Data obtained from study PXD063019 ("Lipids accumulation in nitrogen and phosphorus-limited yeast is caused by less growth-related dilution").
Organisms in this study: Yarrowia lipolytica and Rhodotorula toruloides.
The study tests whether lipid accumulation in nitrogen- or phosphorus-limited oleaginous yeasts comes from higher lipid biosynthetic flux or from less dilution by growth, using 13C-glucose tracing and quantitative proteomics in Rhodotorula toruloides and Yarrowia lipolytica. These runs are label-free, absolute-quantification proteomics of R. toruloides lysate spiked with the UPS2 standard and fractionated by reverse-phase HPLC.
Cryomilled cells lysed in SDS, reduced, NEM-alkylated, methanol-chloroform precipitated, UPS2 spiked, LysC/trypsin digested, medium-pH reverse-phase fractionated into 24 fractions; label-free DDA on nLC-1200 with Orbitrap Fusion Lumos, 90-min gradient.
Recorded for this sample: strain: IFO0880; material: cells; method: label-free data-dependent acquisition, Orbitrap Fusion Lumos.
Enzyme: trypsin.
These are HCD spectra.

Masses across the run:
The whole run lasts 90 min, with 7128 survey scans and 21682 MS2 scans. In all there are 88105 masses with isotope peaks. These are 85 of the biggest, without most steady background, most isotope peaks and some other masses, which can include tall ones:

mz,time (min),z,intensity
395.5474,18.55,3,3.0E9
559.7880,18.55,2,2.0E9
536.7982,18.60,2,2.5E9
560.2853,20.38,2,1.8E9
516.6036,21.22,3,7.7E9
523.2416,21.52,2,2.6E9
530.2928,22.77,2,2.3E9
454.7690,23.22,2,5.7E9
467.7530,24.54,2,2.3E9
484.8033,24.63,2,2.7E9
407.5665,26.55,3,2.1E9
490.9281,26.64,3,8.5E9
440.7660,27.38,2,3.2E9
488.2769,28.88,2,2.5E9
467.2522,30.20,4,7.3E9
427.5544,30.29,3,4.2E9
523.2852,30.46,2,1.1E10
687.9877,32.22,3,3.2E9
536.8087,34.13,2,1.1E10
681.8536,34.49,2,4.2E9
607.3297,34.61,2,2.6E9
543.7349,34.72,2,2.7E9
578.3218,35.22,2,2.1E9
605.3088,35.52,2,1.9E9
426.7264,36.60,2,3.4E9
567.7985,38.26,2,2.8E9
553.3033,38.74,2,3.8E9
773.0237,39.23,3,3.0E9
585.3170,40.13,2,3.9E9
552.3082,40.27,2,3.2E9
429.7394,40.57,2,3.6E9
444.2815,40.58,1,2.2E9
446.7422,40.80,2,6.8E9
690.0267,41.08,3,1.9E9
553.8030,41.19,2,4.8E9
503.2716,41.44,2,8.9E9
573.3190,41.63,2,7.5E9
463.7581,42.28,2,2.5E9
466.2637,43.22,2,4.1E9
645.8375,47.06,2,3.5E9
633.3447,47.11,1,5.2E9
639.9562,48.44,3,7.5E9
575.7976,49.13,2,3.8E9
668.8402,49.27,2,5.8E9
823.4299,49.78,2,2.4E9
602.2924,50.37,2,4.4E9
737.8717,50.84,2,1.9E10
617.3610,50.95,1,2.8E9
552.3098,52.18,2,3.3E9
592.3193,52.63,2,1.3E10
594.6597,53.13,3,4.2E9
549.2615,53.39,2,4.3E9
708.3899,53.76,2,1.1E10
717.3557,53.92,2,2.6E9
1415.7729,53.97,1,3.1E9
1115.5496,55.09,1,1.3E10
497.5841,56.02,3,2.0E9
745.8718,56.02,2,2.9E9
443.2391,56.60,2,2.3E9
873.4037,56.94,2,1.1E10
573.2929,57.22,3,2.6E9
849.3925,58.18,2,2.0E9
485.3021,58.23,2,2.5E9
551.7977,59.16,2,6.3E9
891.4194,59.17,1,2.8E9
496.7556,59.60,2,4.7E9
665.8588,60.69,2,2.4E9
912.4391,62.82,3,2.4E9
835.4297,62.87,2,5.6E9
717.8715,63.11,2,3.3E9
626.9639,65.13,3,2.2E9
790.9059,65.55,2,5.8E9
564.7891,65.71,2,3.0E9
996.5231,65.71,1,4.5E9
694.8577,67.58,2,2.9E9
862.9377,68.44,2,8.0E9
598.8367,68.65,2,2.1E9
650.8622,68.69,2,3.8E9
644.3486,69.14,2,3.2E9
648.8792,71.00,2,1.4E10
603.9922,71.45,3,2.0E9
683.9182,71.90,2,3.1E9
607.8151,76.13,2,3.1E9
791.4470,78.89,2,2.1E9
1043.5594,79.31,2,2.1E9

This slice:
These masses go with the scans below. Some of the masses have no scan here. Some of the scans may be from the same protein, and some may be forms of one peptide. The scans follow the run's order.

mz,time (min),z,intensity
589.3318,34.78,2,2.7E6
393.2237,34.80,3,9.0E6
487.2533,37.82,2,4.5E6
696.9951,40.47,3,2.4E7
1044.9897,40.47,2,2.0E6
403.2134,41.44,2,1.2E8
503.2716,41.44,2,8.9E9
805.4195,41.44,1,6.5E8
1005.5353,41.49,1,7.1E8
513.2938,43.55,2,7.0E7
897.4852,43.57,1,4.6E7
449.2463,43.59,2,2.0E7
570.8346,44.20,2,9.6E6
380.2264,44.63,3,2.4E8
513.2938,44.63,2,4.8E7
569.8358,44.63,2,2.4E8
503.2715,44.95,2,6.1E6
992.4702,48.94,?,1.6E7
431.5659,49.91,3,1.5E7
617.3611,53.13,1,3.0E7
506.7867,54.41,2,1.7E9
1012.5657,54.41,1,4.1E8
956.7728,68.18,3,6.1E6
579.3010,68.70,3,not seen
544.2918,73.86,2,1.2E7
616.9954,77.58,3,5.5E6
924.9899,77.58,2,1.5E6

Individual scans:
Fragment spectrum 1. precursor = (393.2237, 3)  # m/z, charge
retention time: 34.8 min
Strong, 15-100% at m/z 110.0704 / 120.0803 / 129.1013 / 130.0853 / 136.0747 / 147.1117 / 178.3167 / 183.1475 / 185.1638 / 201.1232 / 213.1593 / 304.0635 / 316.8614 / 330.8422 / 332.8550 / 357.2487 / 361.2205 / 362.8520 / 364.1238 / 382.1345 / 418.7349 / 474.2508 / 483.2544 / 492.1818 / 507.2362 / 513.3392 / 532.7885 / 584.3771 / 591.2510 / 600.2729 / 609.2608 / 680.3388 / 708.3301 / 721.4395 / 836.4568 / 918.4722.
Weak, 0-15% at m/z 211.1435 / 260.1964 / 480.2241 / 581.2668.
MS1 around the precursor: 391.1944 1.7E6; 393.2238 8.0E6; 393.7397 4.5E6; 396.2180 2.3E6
Call: LVEDHAGVPLK
Match confidence: 99%
From: Elongation factor 2 (AAT19DRAFT_14093, A0A2T0AAN7)
Interpreted peaks: 110.0704 (imm. H) | 129.1013 (y1-H2O) | 130.0853 (y1-NH3) | 147.1117 (y1) | 183.1475 (int(PL-CO)) | 185.1638 (a2) | 211.1435 (int(PL)) | 213.1593 (b2) | 260.1964 (y2) | 357.2487 (y3) | 361.2205 (y7++) | 364.1238 (int(EDH-H2O)) | 382.1345 (int(EDH)) | 418.7349 (y8++) | 474.2508 (y9-H2O++) | 483.2544 (y9++) | 513.3392 (y5) | 532.7885 (y10++) | 584.3771 (y6) | 721.4395 (y7) | 836.4568 (y8) | 918.4722 (b9)

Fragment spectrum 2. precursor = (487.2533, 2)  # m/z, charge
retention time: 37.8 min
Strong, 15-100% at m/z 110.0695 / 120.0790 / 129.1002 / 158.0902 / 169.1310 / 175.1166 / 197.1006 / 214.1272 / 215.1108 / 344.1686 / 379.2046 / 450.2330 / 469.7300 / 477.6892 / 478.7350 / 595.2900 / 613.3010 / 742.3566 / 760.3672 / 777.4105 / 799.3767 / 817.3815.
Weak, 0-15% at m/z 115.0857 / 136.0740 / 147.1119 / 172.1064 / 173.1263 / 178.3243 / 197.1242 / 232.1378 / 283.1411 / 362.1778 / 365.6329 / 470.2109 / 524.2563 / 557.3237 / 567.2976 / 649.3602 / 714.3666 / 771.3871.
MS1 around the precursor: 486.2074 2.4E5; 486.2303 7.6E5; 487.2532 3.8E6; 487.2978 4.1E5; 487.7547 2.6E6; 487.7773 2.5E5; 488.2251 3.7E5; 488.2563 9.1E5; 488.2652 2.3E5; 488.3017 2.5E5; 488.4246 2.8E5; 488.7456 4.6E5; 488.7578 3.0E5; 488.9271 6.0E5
Call: GRFYAFGR
Match confidence: 99%
From: Elongation factor 2 (AAT19DRAFT_14093, A0A2T0AAN7)
Interpreted peaks: 120.0790 (imm. F) | 136.0740 (imm. Y) | 158.0902 (y1-NH3) | 175.1166 (y1) | 197.1006 (b2-NH3) | 214.1272 (b2) | 215.1108 (y2-NH3) | 232.1378 (y2) | 344.1686 (b3-NH3) | 362.1778 (y3-NH3) | 379.2046 (y3) | 478.7350 (precursor-NH3++) | 524.2563 (b4) | 567.2976 (a5) | 595.2900 (b5) | 613.3010 (y5) | 714.3666 (a6) | 742.3566 (b6) | 760.3672 (y6) | 771.3871 (a7) | 799.3767 (b7)

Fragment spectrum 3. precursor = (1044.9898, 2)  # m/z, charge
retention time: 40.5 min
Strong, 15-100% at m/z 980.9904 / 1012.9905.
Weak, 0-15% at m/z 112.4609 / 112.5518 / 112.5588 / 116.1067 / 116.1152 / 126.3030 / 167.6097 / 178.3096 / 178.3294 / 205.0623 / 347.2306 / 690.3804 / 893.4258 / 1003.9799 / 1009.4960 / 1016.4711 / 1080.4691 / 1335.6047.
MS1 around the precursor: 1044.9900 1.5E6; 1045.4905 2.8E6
Call: GM[+15.9949]VFSEEQRPGTPM[+15.9949]YTVK
Match confidence: 90%
From: Elongation factor 2 (AAT19DRAFT_14093, A0A2T0AAN7)
Interpreted peaks: 205.0623 (b2) | 347.2306 (y3) | 690.3804 (y6-CH4SO) | 893.4258 (y15++) | 1009.4960 (y9) | 1012.9905 (precursor-CH4SO++) | 1016.4711 (y17++) | 1080.4691 (b9) | 1335.6047 (b12)

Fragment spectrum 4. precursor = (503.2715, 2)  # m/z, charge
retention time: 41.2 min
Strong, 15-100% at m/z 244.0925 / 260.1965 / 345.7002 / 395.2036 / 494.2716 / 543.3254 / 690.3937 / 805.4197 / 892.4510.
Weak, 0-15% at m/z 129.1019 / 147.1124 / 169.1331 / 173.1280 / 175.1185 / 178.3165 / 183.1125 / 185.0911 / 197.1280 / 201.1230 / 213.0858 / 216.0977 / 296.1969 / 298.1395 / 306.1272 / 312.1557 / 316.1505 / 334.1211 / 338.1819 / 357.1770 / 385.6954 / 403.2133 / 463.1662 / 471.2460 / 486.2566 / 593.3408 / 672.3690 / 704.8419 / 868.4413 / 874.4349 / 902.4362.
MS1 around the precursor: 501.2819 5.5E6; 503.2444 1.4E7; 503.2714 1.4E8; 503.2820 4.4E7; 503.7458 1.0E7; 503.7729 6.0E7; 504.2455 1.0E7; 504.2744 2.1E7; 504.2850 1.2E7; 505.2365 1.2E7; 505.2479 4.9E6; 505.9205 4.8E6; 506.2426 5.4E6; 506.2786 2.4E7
Call: LSDPVVGYR
Match confidence: 99%
From: Elongation factor 2 (AAT19DRAFT_14093, A0A2T0AAN7)
Interpreted peaks: 169.1331 (int(PV-CO)) | 173.1280 (a2) | 175.1185 (y1) | 183.1125 (b2-H2O) | 185.0911 (int(DP-CO)) | 197.1280 (int(PV)) | 201.1230 (b2) | 213.0858 (int(DP)) | 296.1969 (int(PVV)) | 298.1395 (b3-H2O) | 312.1557 (int(DPV)) | 316.1505 (b3) | 338.1819 (y2) | 345.7002 (y6++) | 395.2036 (y3) | 403.2133 (y7++) | 494.2716 (y4) | 593.3408 (y5) | 690.3937 (y6) | 805.4197 (y7) | 874.4349 (y8-H2O) | 892.4510 (y8)

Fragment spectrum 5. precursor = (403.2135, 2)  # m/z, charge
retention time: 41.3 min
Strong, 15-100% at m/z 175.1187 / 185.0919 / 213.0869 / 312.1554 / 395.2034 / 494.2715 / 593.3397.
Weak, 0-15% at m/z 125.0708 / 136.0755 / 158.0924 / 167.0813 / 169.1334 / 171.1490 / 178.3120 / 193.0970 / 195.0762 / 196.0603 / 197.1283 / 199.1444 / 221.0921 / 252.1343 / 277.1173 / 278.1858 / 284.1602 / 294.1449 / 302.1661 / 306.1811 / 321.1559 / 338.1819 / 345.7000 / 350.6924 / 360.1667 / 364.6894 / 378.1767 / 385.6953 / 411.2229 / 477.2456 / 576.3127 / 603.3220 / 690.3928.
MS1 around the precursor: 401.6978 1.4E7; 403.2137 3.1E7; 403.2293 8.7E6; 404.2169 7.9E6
Against scan 4, the neutral mass is about 200.12 Da lighter. The two peak together, so the shorter may have broken off the longer in the ion source. Shared peaks include scan 4's y1, y2, y3, y4, y5, y6 and y6++.
Call: DPVVGYR
Match confidence: 99%
From: Elongation factor 2 (AAT19DRAFT_14093, A0A2T0AAN7)
Interpreted peaks: 136.0755 (imm. Y) | 158.0924 (y1-NH3) | 169.1334 (int(PV-CO)) | 171.1490 (int(VV-CO)) | 175.1187 (y1) | 185.0919 (a2) | 193.0970 (int(GY-CO)) | 195.0762 (b2-H2O) | 197.1283 (int(PV)) | 199.1444 (int(VV)) | 213.0869 (b2) | 221.0921 (int(GY)) | 284.1602 (a3) | 294.1449 (b3-H2O) | 312.1554 (b3) | 321.1559 (y2-NH3) | 338.1819 (y2) | 345.7000 (y6++) | 378.1767 (y3-NH3) | 395.2034 (y3) | 411.2229 (b4) | 477.2456 (y4-NH3) | 494.2715 (y4) | 576.3127 (y5-NH3) | 593.3397 (y5) | 690.3928 (y6)

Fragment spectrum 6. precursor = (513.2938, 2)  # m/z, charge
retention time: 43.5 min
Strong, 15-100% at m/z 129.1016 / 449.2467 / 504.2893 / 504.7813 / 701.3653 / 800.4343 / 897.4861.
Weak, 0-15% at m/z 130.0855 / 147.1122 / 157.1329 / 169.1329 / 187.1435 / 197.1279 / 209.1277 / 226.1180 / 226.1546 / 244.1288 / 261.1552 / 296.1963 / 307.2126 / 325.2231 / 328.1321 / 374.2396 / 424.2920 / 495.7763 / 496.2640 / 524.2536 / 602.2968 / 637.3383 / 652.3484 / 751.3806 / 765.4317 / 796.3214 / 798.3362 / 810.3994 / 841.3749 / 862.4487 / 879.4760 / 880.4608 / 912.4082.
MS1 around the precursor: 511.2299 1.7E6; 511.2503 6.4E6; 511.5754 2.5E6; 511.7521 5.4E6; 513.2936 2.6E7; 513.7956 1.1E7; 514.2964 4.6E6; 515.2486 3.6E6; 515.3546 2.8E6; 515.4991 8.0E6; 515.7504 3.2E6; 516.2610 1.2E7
Call: KPVVC[+125.0477]INK
Match confidence: 99%
From: Elongation factor 2 (AAT19DRAFT_14093, A0A2T0AAN7)
Interpreted peaks: 129.1016 (y1-H2O) | 130.0855 (y1-NH3) | 147.1122 (y1) | 169.1329 (int(PV-CO)) | 197.1279 (int(PV)) | 209.1277 (b2-NH3) | 226.1546 (b2) | 244.1288 (y2-NH3) | 261.1552 (y2) | 296.1963 (int(PVV)) | 307.2126 (b3-H2O) | 325.2231 (b3) | 328.1321 (int(VC[+125.0477])) | 374.2396 (y3) | 424.2920 (b4) | 449.2467 (y7++) | 504.2893 (precursor-H2O++) | 504.7813 (precursor-NH3++) | 524.2536 (int(PVVC[+125.0477])) | 602.2968 (y4) | 637.3383 (int(PVVC[+125.0477]I)) | 652.3484 (b5) | 701.3653 (y5) | 751.3806 (int(PVVC[+125.0477]IN)) | 765.4317 (b6) | 800.4343 (y6) | 862.4487 (b7-NH3) | 879.4760 (b7) | 880.4608 (y7-NH3) | 897.4861 (y7)

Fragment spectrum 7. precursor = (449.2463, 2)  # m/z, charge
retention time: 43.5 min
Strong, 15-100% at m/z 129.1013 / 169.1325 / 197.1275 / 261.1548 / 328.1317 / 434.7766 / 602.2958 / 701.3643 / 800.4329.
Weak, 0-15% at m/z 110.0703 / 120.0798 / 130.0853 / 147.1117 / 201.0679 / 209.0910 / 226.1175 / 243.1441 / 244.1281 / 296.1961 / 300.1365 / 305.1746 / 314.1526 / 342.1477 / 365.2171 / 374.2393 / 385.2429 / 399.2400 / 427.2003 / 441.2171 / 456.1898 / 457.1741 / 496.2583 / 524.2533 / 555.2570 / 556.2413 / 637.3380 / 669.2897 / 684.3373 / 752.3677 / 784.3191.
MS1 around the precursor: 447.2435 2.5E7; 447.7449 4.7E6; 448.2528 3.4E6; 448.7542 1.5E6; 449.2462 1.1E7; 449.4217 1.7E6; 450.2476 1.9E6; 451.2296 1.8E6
Against scan 6, the neutral mass is about 128.10 Da lighter. The peaks in common include scan 6's y1, y2, y3, y4, y5 and y6. Moved by the same mass: that scan's b3 to 197.1275 (b2 here), b4 to 296.1961 (b3 here), b5 to 524.2533 (b4 here), b6 to 637.3380 (b5 here).
Call: PVVC[+125.0477]INK
Match confidence: 95%
From: Elongation factor 2 (AAT19DRAFT_14093, A0A2T0AAN7)
Interpreted peaks: 129.1013 (y1-H2O) | 130.0853 (y1-NH3) | 147.1117 (y1) | 169.1325 (a2) | 197.1275 (b2) | 243.1441 (y2-H2O) | 244.1281 (y2-NH3) | 261.1548 (y2) | 296.1961 (b3) | 300.1365 (int(VC[+125.0477]-CO)) | 314.1526 (int(C[+125.0477]I-CO)) | 328.1317 (int(VC[+125.0477])) | 342.1477 (int(C[+125.0477]I)) | 374.2393 (y3) | 427.2003 (int(VVC[+125.0477])) | 441.2171 (int(VC[+125.0477]I)) | 456.1898 (int(C[+125.0477]IN)) | 496.2583 (a4) | 524.2533 (b4) | 555.2570 (int(VC[+125.0477]IN)) | 602.2958 (y4) | 637.3380 (b5) | 684.3373 (y5-NH3) | 701.3643 (y5) | 800.4329 (y6)

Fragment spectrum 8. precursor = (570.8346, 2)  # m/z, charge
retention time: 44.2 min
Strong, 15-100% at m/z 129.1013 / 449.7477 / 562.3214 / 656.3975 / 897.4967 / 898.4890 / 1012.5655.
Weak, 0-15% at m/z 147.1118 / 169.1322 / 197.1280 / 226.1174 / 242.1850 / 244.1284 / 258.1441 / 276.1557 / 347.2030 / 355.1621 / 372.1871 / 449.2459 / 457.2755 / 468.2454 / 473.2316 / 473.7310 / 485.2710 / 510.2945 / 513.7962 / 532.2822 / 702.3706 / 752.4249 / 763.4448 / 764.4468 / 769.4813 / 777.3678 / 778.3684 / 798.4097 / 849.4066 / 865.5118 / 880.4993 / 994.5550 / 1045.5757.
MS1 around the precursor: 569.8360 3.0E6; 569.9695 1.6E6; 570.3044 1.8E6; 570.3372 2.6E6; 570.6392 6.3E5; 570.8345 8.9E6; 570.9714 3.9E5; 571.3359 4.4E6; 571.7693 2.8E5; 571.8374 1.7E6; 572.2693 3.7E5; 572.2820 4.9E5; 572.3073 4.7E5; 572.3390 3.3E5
Call: KDQIPGLLEK
Match confidence: 99%
From: Elongation factor 2 (AAT19DRAFT_14093, A0A2T0AAN7)
Interpreted peaks: 129.1013 (y1-H2O) | 147.1118 (y1) | 226.1174 (b2-H2O) | 244.1284 (b2) | 258.1441 (y2-H2O) | 276.1557 (y2) | 355.1621 (b3-NH3) | 372.1871 (b3) | 457.2755 (a4) | 468.2454 (b4-NH3) | 485.2710 (b4) | 510.2945 (int(PGLLE)) | 562.3214 (precursor-NH3++) | 656.3975 (y6) | 752.4249 (b7) | 769.4813 (y7) | 865.5118 (b8) | 994.5550 (b9) | 1012.5655 (y9)
Probably mixed in: IGIIHTGAPAGGMNAATR (3+), giving 347.2030 (y3) | 532.2822 (y5) | 763.4448 (b8) | 777.3678 (y8) | 1045.5757 (b12)

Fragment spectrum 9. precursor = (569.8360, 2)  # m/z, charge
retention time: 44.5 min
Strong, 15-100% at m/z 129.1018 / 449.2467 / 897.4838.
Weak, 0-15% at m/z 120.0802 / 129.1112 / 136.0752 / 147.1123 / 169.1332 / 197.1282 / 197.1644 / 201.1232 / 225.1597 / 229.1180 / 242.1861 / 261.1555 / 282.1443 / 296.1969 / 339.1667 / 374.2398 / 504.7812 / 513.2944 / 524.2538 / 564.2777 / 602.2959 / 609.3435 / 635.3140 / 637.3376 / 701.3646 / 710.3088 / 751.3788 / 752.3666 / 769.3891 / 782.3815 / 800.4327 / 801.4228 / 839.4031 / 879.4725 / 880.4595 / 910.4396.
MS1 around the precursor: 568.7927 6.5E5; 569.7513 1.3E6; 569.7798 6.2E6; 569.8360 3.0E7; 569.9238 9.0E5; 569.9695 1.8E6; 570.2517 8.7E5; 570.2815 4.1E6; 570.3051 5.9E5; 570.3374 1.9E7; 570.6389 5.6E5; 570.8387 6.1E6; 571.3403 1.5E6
Compared with scan 6, the neutral mass is about 113.08 Da heavier. The peaks in common include that scan's y1, y2, y3, y4, y5, y6, y7 and y7++.
Call: IKPVVC[+125.0477]INK
Match confidence: 98%
From: Elongation factor 2 (AAT19DRAFT_14093, A0A2T0AAN7)
Interpreted peaks: 129.1018 (y1-H2O) | 147.1123 (y1) | 169.1332 (int(PV-CO)) | 197.1282 (int(PV)) | 225.1597 (b2-NH3) | 242.1861 (b2) | 261.1555 (y2) | 296.1969 (int(PVV)) | 374.2398 (y3) | 449.2467 (y7++) | 504.7812 (y8-NH3++) | 513.2944 (y8++) | 524.2538 (int(PVVC[+125.0477])) | 602.2959 (y4) | 637.3376 (int(PVVC[+125.0477]I)) | 701.3646 (y5) | 751.3788 (int(PVVC[+125.0477]IN)) | 800.4327 (y6) | 880.4595 (y7-NH3) | 897.4838 (y7)

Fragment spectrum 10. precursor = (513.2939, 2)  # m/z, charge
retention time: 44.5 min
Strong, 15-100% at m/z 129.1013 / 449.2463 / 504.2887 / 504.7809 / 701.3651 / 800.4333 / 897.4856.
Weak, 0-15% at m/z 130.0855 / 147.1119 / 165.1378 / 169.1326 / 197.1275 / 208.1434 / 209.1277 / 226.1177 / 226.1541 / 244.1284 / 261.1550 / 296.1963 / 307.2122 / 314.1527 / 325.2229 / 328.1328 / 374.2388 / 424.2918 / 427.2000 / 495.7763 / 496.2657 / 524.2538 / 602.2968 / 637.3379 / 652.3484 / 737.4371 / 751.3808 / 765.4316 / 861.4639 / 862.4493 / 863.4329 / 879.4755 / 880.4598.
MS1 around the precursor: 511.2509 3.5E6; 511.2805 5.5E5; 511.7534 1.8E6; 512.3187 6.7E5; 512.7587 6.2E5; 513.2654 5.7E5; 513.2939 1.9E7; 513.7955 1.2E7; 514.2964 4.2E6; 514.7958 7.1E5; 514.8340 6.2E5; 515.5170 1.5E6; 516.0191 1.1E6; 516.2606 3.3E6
Same precursor as scan 6. Shared peaks include that scan's y1, y2, y3, y4, y5, y6, y7 and y7++.
Call: KPVVC[+125.0477]INK
Match confidence: 99%
From: Elongation factor 2 (AAT19DRAFT_14093, A0A2T0AAN7)
Interpreted peaks: 129.1013 (y1-H2O) | 130.0855 (y1-NH3) | 147.1119 (y1) | 169.1326 (int(PV-CO)) | 197.1275 (int(PV)) | 208.1434 (b2-H2O) | 209.1277 (b2-NH3) | 226.1541 (b2) | 244.1284 (y2-NH3) | 261.1550 (y2) | 296.1963 (int(PVV)) | 307.2122 (b3-H2O) | 325.2229 (b3) | 328.1328 (int(VC[+125.0477])) | 374.2388 (y3) | 424.2918 (b4) | 427.2000 (int(VVC[+125.0477])) | 449.2463 (y7++) | 504.2887 (precursor-H2O++) | 504.7809 (precursor-NH3++) | 524.2538 (int(PVVC[+125.0477])) | 602.2968 (y4) | 637.3379 (int(PVVC[+125.0477]I)) | 652.3484 (b5) | 701.3651 (y5) | 737.4371 (a6) | 751.3808 (int(PVVC[+125.0477]IN)) | 765.4316 (b6) | 800.4333 (y6) | 861.4639 (b7-H2O) | 862.4493 (b7-NH3) | 879.4755 (b7) | 880.4598 (y7-NH3) | 897.4856 (y7)

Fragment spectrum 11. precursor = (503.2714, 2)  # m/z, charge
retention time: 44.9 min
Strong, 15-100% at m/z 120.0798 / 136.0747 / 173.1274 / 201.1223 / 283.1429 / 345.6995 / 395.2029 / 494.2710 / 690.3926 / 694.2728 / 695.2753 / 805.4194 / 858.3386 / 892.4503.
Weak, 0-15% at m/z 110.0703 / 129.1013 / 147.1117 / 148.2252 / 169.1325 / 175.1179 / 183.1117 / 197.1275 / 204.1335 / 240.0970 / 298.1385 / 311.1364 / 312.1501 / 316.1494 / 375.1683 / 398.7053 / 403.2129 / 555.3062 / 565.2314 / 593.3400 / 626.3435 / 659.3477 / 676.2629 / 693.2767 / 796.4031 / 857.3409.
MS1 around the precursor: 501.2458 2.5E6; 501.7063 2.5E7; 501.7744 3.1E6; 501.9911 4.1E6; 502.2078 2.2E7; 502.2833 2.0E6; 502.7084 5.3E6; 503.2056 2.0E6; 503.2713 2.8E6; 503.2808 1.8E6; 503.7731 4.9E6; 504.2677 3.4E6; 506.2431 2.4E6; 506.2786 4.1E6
The same precursor as scan 4, but 4 min later. Shared peaks include scan 4's y3, y4, y5, y6, y6++, y7, y7++ and y8.
Call: LSDPVVGYR
Match confidence: 99%
From: Elongation factor 2 (AAT19DRAFT_14093, A0A2T0AAN7)
Interpreted peaks: 136.0747 (imm. Y) | 169.1325 (int(PV-CO)) | 173.1274 (a2) | 175.1179 (y1) | 183.1117 (b2-H2O) | 197.1275 (int(PV)) | 201.1223 (b2) | 298.1385 (b3-H2O) | 316.1494 (b3) | 345.6995 (y6++) | 395.2029 (y3) | 403.2129 (y7++) | 494.2710 (y4) | 593.3400 (y5) | 690.3926 (y6) | 805.4194 (y7) | 892.4503 (y8)

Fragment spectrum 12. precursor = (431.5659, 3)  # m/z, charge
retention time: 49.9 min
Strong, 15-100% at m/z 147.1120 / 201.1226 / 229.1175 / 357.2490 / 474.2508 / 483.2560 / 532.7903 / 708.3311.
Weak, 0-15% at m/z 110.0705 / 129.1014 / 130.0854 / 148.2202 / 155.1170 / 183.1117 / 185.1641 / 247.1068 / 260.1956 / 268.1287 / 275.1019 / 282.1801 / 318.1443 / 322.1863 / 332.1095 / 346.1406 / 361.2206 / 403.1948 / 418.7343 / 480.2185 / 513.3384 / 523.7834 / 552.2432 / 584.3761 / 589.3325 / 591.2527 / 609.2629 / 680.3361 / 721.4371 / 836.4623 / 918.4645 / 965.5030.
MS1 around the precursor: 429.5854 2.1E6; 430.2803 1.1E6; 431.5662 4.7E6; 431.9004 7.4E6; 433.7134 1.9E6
Against scan 1, the neutral mass is about 115.03 Da heavier. Shared peaks include scan 1's y5, y6, y7, y7++, y8, y8++, y9++ and y10++.
Call: DLVEDHAGVPLK
Match confidence: 99%
From: Elongation factor 2 (AAT19DRAFT_14093, A0A2T0AAN7)
Interpreted peaks: 110.0705 (imm. H) | 129.1014 (y1-H2O) | 130.0854 (y1-NH3) | 147.1120 (y1) | 201.1226 (a2) | 229.1175 (b2) | 260.1956 (y2) | 357.2490 (y3) | 361.2206 (y7++) | 418.7343 (y8++) | 474.2508 (y9-H2O++) | 483.2560 (y9++) | 513.3384 (y5) | 523.7834 (y10-H2O++) | 532.7903 (y10++) | 584.3761 (y6) | 589.3325 (y11++) | 721.4371 (y7) | 836.4623 (y8) | 965.5030 (y9)

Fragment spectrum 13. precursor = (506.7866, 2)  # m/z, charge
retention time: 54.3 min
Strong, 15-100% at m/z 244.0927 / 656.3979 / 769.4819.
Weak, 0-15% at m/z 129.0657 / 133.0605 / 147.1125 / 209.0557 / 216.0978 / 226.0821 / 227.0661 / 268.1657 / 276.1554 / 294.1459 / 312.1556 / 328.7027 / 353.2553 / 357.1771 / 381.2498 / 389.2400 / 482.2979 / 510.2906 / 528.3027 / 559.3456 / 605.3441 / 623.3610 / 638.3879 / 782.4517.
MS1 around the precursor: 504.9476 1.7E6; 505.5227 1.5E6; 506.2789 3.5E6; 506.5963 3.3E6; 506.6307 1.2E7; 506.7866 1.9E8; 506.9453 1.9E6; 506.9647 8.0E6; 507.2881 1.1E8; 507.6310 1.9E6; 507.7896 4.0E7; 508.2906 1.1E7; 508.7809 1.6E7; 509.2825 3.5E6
Against scan 8, the neutral mass is about 128.10 Da lighter. Recurring here: scan 8's y1, y2, y6 and y7. Shifted by that mass: that scan's b3 to 244.0927 (b2 here), b4 to 357.1771 (b3 here).
Call: DQIPGLLEK
Match confidence: 99%
From: Elongation factor 2 (AAT19DRAFT_14093, A0A2T0AAN7)
Interpreted peaks: 147.1125 (y1) | 216.0978 (a2) | 226.0821 (b2-H2O) | 227.0661 (b2-NH3) | 244.0927 (b2) | 268.1657 (int(IPG)) | 276.1554 (y2) | 328.7027 (y6++) | 357.1771 (b3) | 381.2498 (int(IPGL)) | 389.2400 (y3) | 510.2906 (int(PGLLE)) | 559.3456 (y5) | 638.3879 (y6-H2O) | 656.3979 (y6) | 769.4819 (y7)

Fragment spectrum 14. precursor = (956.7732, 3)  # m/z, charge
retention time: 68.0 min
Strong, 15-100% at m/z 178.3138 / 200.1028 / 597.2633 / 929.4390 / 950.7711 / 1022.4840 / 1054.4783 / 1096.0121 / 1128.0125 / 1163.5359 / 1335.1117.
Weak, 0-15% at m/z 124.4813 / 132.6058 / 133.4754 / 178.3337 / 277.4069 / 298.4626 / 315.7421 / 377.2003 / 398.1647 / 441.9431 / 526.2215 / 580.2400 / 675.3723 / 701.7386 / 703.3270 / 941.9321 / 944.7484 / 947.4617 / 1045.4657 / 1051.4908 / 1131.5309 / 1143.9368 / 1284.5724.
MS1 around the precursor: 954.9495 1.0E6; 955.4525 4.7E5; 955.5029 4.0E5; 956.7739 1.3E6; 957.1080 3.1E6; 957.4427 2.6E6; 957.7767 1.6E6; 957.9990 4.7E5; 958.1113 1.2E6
Call: QATGGQAFPQM[+15.9949]VFDHWQTM[+15.9949]GGAITEK
Match confidence: 90%
From: Elongation factor 2 (AAT19DRAFT_14093, A0A2T0AAN7)
Interpreted peaks: 200.1028 (b2) | 377.2003 (y3) | 398.1647 (b5-NH3) | 526.2215 (b6-NH3) | 597.2633 (b7-NH3) | 675.3723 (y7) | 941.9321 (y16++) | 950.7711 (precursor-H2O+++) | 1022.4840 (y18-CH4SO++) | 1045.4657 (y18-H2O++) | 1051.4908 (y10) | 1054.4783 (y18++) | 1096.0121 (y19-CH4SO++) | 1128.0125 (y19++) | 1131.5309 (y20-CH4SO++) | 1163.5359 (y20++) | 1284.5724 (y23++) | 1335.1117 (y24++)

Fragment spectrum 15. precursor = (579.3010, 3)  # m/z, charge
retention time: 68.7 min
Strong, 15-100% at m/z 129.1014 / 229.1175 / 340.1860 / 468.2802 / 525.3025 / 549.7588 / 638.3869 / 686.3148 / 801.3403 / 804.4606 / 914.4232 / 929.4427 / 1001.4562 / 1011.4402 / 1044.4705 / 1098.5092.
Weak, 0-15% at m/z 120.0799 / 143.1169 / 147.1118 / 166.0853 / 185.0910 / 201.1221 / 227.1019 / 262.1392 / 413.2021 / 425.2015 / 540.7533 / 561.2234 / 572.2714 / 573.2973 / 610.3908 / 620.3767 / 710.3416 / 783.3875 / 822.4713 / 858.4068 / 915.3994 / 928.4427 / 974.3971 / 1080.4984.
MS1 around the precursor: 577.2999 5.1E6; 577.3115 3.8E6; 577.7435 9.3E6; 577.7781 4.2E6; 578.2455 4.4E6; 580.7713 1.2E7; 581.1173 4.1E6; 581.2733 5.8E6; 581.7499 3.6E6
Call: GLKPEIPSLDNFYDK
Match confidence: 99%
From: Elongation factor 2 (AAT19DRAFT_14093, A0A2T0AAN7)
Interpreted peaks: 120.0799 (imm. F) | 129.1014 (y1-H2O) | 143.1169 (a2) | 147.1118 (y1) | 185.0910 (int(PS)) | 201.1221 (int(SL)) | 227.1019 (int(PE)) | 229.1175 (int(LD)) | 262.1392 (y2) | 340.1860 (int(PEI)) | 413.2021 (int(PSLD)) | 425.2015 (y3) | 468.2802 (b9++) | 525.3025 (b5) | 540.7533 (y9-H2O++) | 549.7588 (y9++) | 572.2714 (y4) | 573.2973 (precursor-H2O+++) | 610.3908 (a6) | 620.3767 (b6-H2O) | 638.3869 (b6) | 686.3148 (y5) | 710.3416 (y12-H2O++) | 783.3875 (y13++) | 801.3403 (y6) | 804.4606 (b8-H2O) | 822.4713 (b8) | 914.4232 (y7) | 1001.4562 (y8) | 1080.4984 (y9-H2O) | 1098.5092 (y9)

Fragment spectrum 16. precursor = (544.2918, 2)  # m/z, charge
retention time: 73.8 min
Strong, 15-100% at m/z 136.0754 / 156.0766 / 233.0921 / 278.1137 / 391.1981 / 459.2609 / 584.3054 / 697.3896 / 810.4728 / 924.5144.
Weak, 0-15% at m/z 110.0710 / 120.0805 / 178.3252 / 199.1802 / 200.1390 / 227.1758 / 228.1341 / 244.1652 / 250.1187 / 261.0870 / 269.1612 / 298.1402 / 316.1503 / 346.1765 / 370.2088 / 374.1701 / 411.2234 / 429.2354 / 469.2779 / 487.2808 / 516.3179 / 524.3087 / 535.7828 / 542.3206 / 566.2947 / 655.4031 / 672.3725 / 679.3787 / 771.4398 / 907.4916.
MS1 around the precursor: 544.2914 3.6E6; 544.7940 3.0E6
Call: YNILDVTLH
Match confidence: 99%
From: Elongation factor 2 (AAT19DRAFT_14093, A0A2T0AAN7)
Interpreted peaks: 110.0710 (imm. H) | 136.0754 (imm. Y) | 156.0766 (y1) | 199.1802 (int(IL-CO)) | 200.1390 (int(NI-CO)) | 227.1758 (int(IL)) | 228.1341 (int(NI)) | 250.1187 (a2) | 261.0870 (b2-NH3) | 269.1612 (y2) | 278.1137 (b2) | 298.1402 (int(DVT-H2O)) | 316.1503 (int(DVT)) | 370.2088 (y3) | 374.1701 (b3-NH3) | 391.1981 (b3) | 429.2354 (int(LDVT)) | 469.2779 (y4) | 535.7828 (precursor-NH3++) | 566.2947 (y5-H2O) | 584.3054 (y5) | 679.3787 (y6-H2O) | 697.3896 (y6) | 810.4728 (y7) | 907.4916 (y8-NH3) | 924.5144 (y8)

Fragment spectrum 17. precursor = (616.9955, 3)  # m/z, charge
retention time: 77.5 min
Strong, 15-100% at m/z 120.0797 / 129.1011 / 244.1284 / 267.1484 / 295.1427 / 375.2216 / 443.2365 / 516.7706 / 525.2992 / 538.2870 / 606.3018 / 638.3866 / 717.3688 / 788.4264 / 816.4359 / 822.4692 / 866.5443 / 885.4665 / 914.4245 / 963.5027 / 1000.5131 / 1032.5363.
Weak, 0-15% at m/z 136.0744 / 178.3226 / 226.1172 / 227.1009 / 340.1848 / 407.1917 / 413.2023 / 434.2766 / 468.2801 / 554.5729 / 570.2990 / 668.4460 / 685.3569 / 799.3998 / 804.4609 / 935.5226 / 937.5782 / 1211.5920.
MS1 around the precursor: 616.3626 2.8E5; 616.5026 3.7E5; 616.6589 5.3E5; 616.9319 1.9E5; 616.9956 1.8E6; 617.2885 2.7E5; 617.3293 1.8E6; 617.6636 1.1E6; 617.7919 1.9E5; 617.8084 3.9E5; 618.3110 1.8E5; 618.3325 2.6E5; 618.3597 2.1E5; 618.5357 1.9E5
Relative to scan 15, the neutral mass is about 113.08 Da heavier. The peaks in common include that scan's b5, b6, b8 and b9++. Moved by the same mass: scan 15's y2 to 375.2216 (y3 here), y3 to 538.2870 (y4 here), y4 to 685.3569 (y5 here), y5 to 799.3998 (y6 here), y6 to 914.4245 (y7 here).
Call: GLKPEIPSLDNFYDKL
Match confidence: 99%
From: Elongation factor 2 (AAT19DRAFT_14093, A0A2T0AAN7)
Interpreted peaks: 120.0797 (imm. F) | 136.0744 (imm. Y) | 340.1848 (int(PEI)) | 375.2216 (y3) | 407.1917 (int(YDK)) | 413.2023 (int(PSLD)) | 468.2801 (b9++) | 525.2992 (b5) | 538.2870 (y4) | 606.3018 (y10++) | 638.3866 (b6) | 685.3569 (y5) | 799.3998 (y6) | 804.4609 (b8-H2O) | 822.4692 (b8) | 914.4245 (y7) | 1211.5920 (y10)

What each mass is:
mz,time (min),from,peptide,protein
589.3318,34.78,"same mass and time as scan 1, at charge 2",LVEDHAGVPLK,Elongation factor 2 (A0A2T0AAN7)
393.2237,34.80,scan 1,LVEDHAGVPLK,Elongation factor 2 (A0A2T0AAN7)
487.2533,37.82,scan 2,GRFYAFGR,Elongation factor 2 (A0A2T0AAN7)
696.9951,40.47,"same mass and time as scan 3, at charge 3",GM[+15.9949]VFSEEQRPGTPM[+15.9949]YTVK,Elongation factor 2 (A0A2T0AAN7)
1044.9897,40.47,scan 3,GM[+15.9949]VFSEEQRPGTPM[+15.9949]YTVK,Elongation factor 2 (A0A2T0AAN7)
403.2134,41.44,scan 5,DPVVGYR,Elongation factor 2 (A0A2T0AAN7)
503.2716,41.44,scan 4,LSDPVVGYR,Elongation factor 2 (A0A2T0AAN7)
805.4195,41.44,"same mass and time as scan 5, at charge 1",DPVVGYR,Elongation factor 2 (A0A2T0AAN7)
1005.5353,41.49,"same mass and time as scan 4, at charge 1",LSDPVVGYR,Elongation factor 2 (A0A2T0AAN7)
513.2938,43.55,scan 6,KPVVC[+125.0477]INK,Elongation factor 2 (A0A2T0AAN7)
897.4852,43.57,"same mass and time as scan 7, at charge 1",PVVC[+125.0477]INK,Elongation factor 2 (A0A2T0AAN7)
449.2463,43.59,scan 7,PVVC[+125.0477]INK,Elongation factor 2 (A0A2T0AAN7)
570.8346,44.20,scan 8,KDQIPGLLEK,Elongation factor 2 (A0A2T0AAN7)
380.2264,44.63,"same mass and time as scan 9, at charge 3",IKPVVC[+125.0477]INK,Elongation factor 2 (A0A2T0AAN7)
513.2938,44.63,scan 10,KPVVC[+125.0477]INK,Elongation factor 2 (A0A2T0AAN7)
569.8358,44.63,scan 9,IKPVVC[+125.0477]INK,Elongation factor 2 (A0A2T0AAN7)
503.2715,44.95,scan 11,LSDPVVGYR,Elongation factor 2 (A0A2T0AAN7)
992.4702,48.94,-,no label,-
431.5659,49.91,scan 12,DLVEDHAGVPLK,Elongation factor 2 (A0A2T0AAN7)
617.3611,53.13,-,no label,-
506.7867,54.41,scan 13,DQIPGLLEK,Elongation factor 2 (A0A2T0AAN7)
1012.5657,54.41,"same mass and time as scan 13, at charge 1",DQIPGLLEK,Elongation factor 2 (A0A2T0AAN7)
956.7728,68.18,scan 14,QATGGQAFPQM[+15.9949]VFDHWQTM[+15.9949]GGAITEK,Elongation factor 2 (A0A2T0AAN7)
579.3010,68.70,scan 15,GLKPEIPSLDNFYDK,Elongation factor 2 (A0A2T0AAN7)
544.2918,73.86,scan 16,YNILDVTLH,Elongation factor 2 (A0A2T0AAN7)
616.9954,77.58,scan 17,GLKPEIPSLDNFYDKL,Elongation factor 2 (A0A2T0AAN7)
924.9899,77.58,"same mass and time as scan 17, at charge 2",GLKPEIPSLDNFYDKL,Elongation factor 2 (A0A2T0AAN7)

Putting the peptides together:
- Scans 1, 2, 3, 4, 5, 6, 7, 8, 9, 10, 11, 12, 13, 14, 15, 16 and 17: 15 peptides of Elongation factor 2 (AAT19DRAFT_14093, A0A2T0AAN7). These scans cover residues 195-203, 337-346, 436-443, 588-608, 730-738, 796-813, 830-855 and 871-886 of its 886 residues.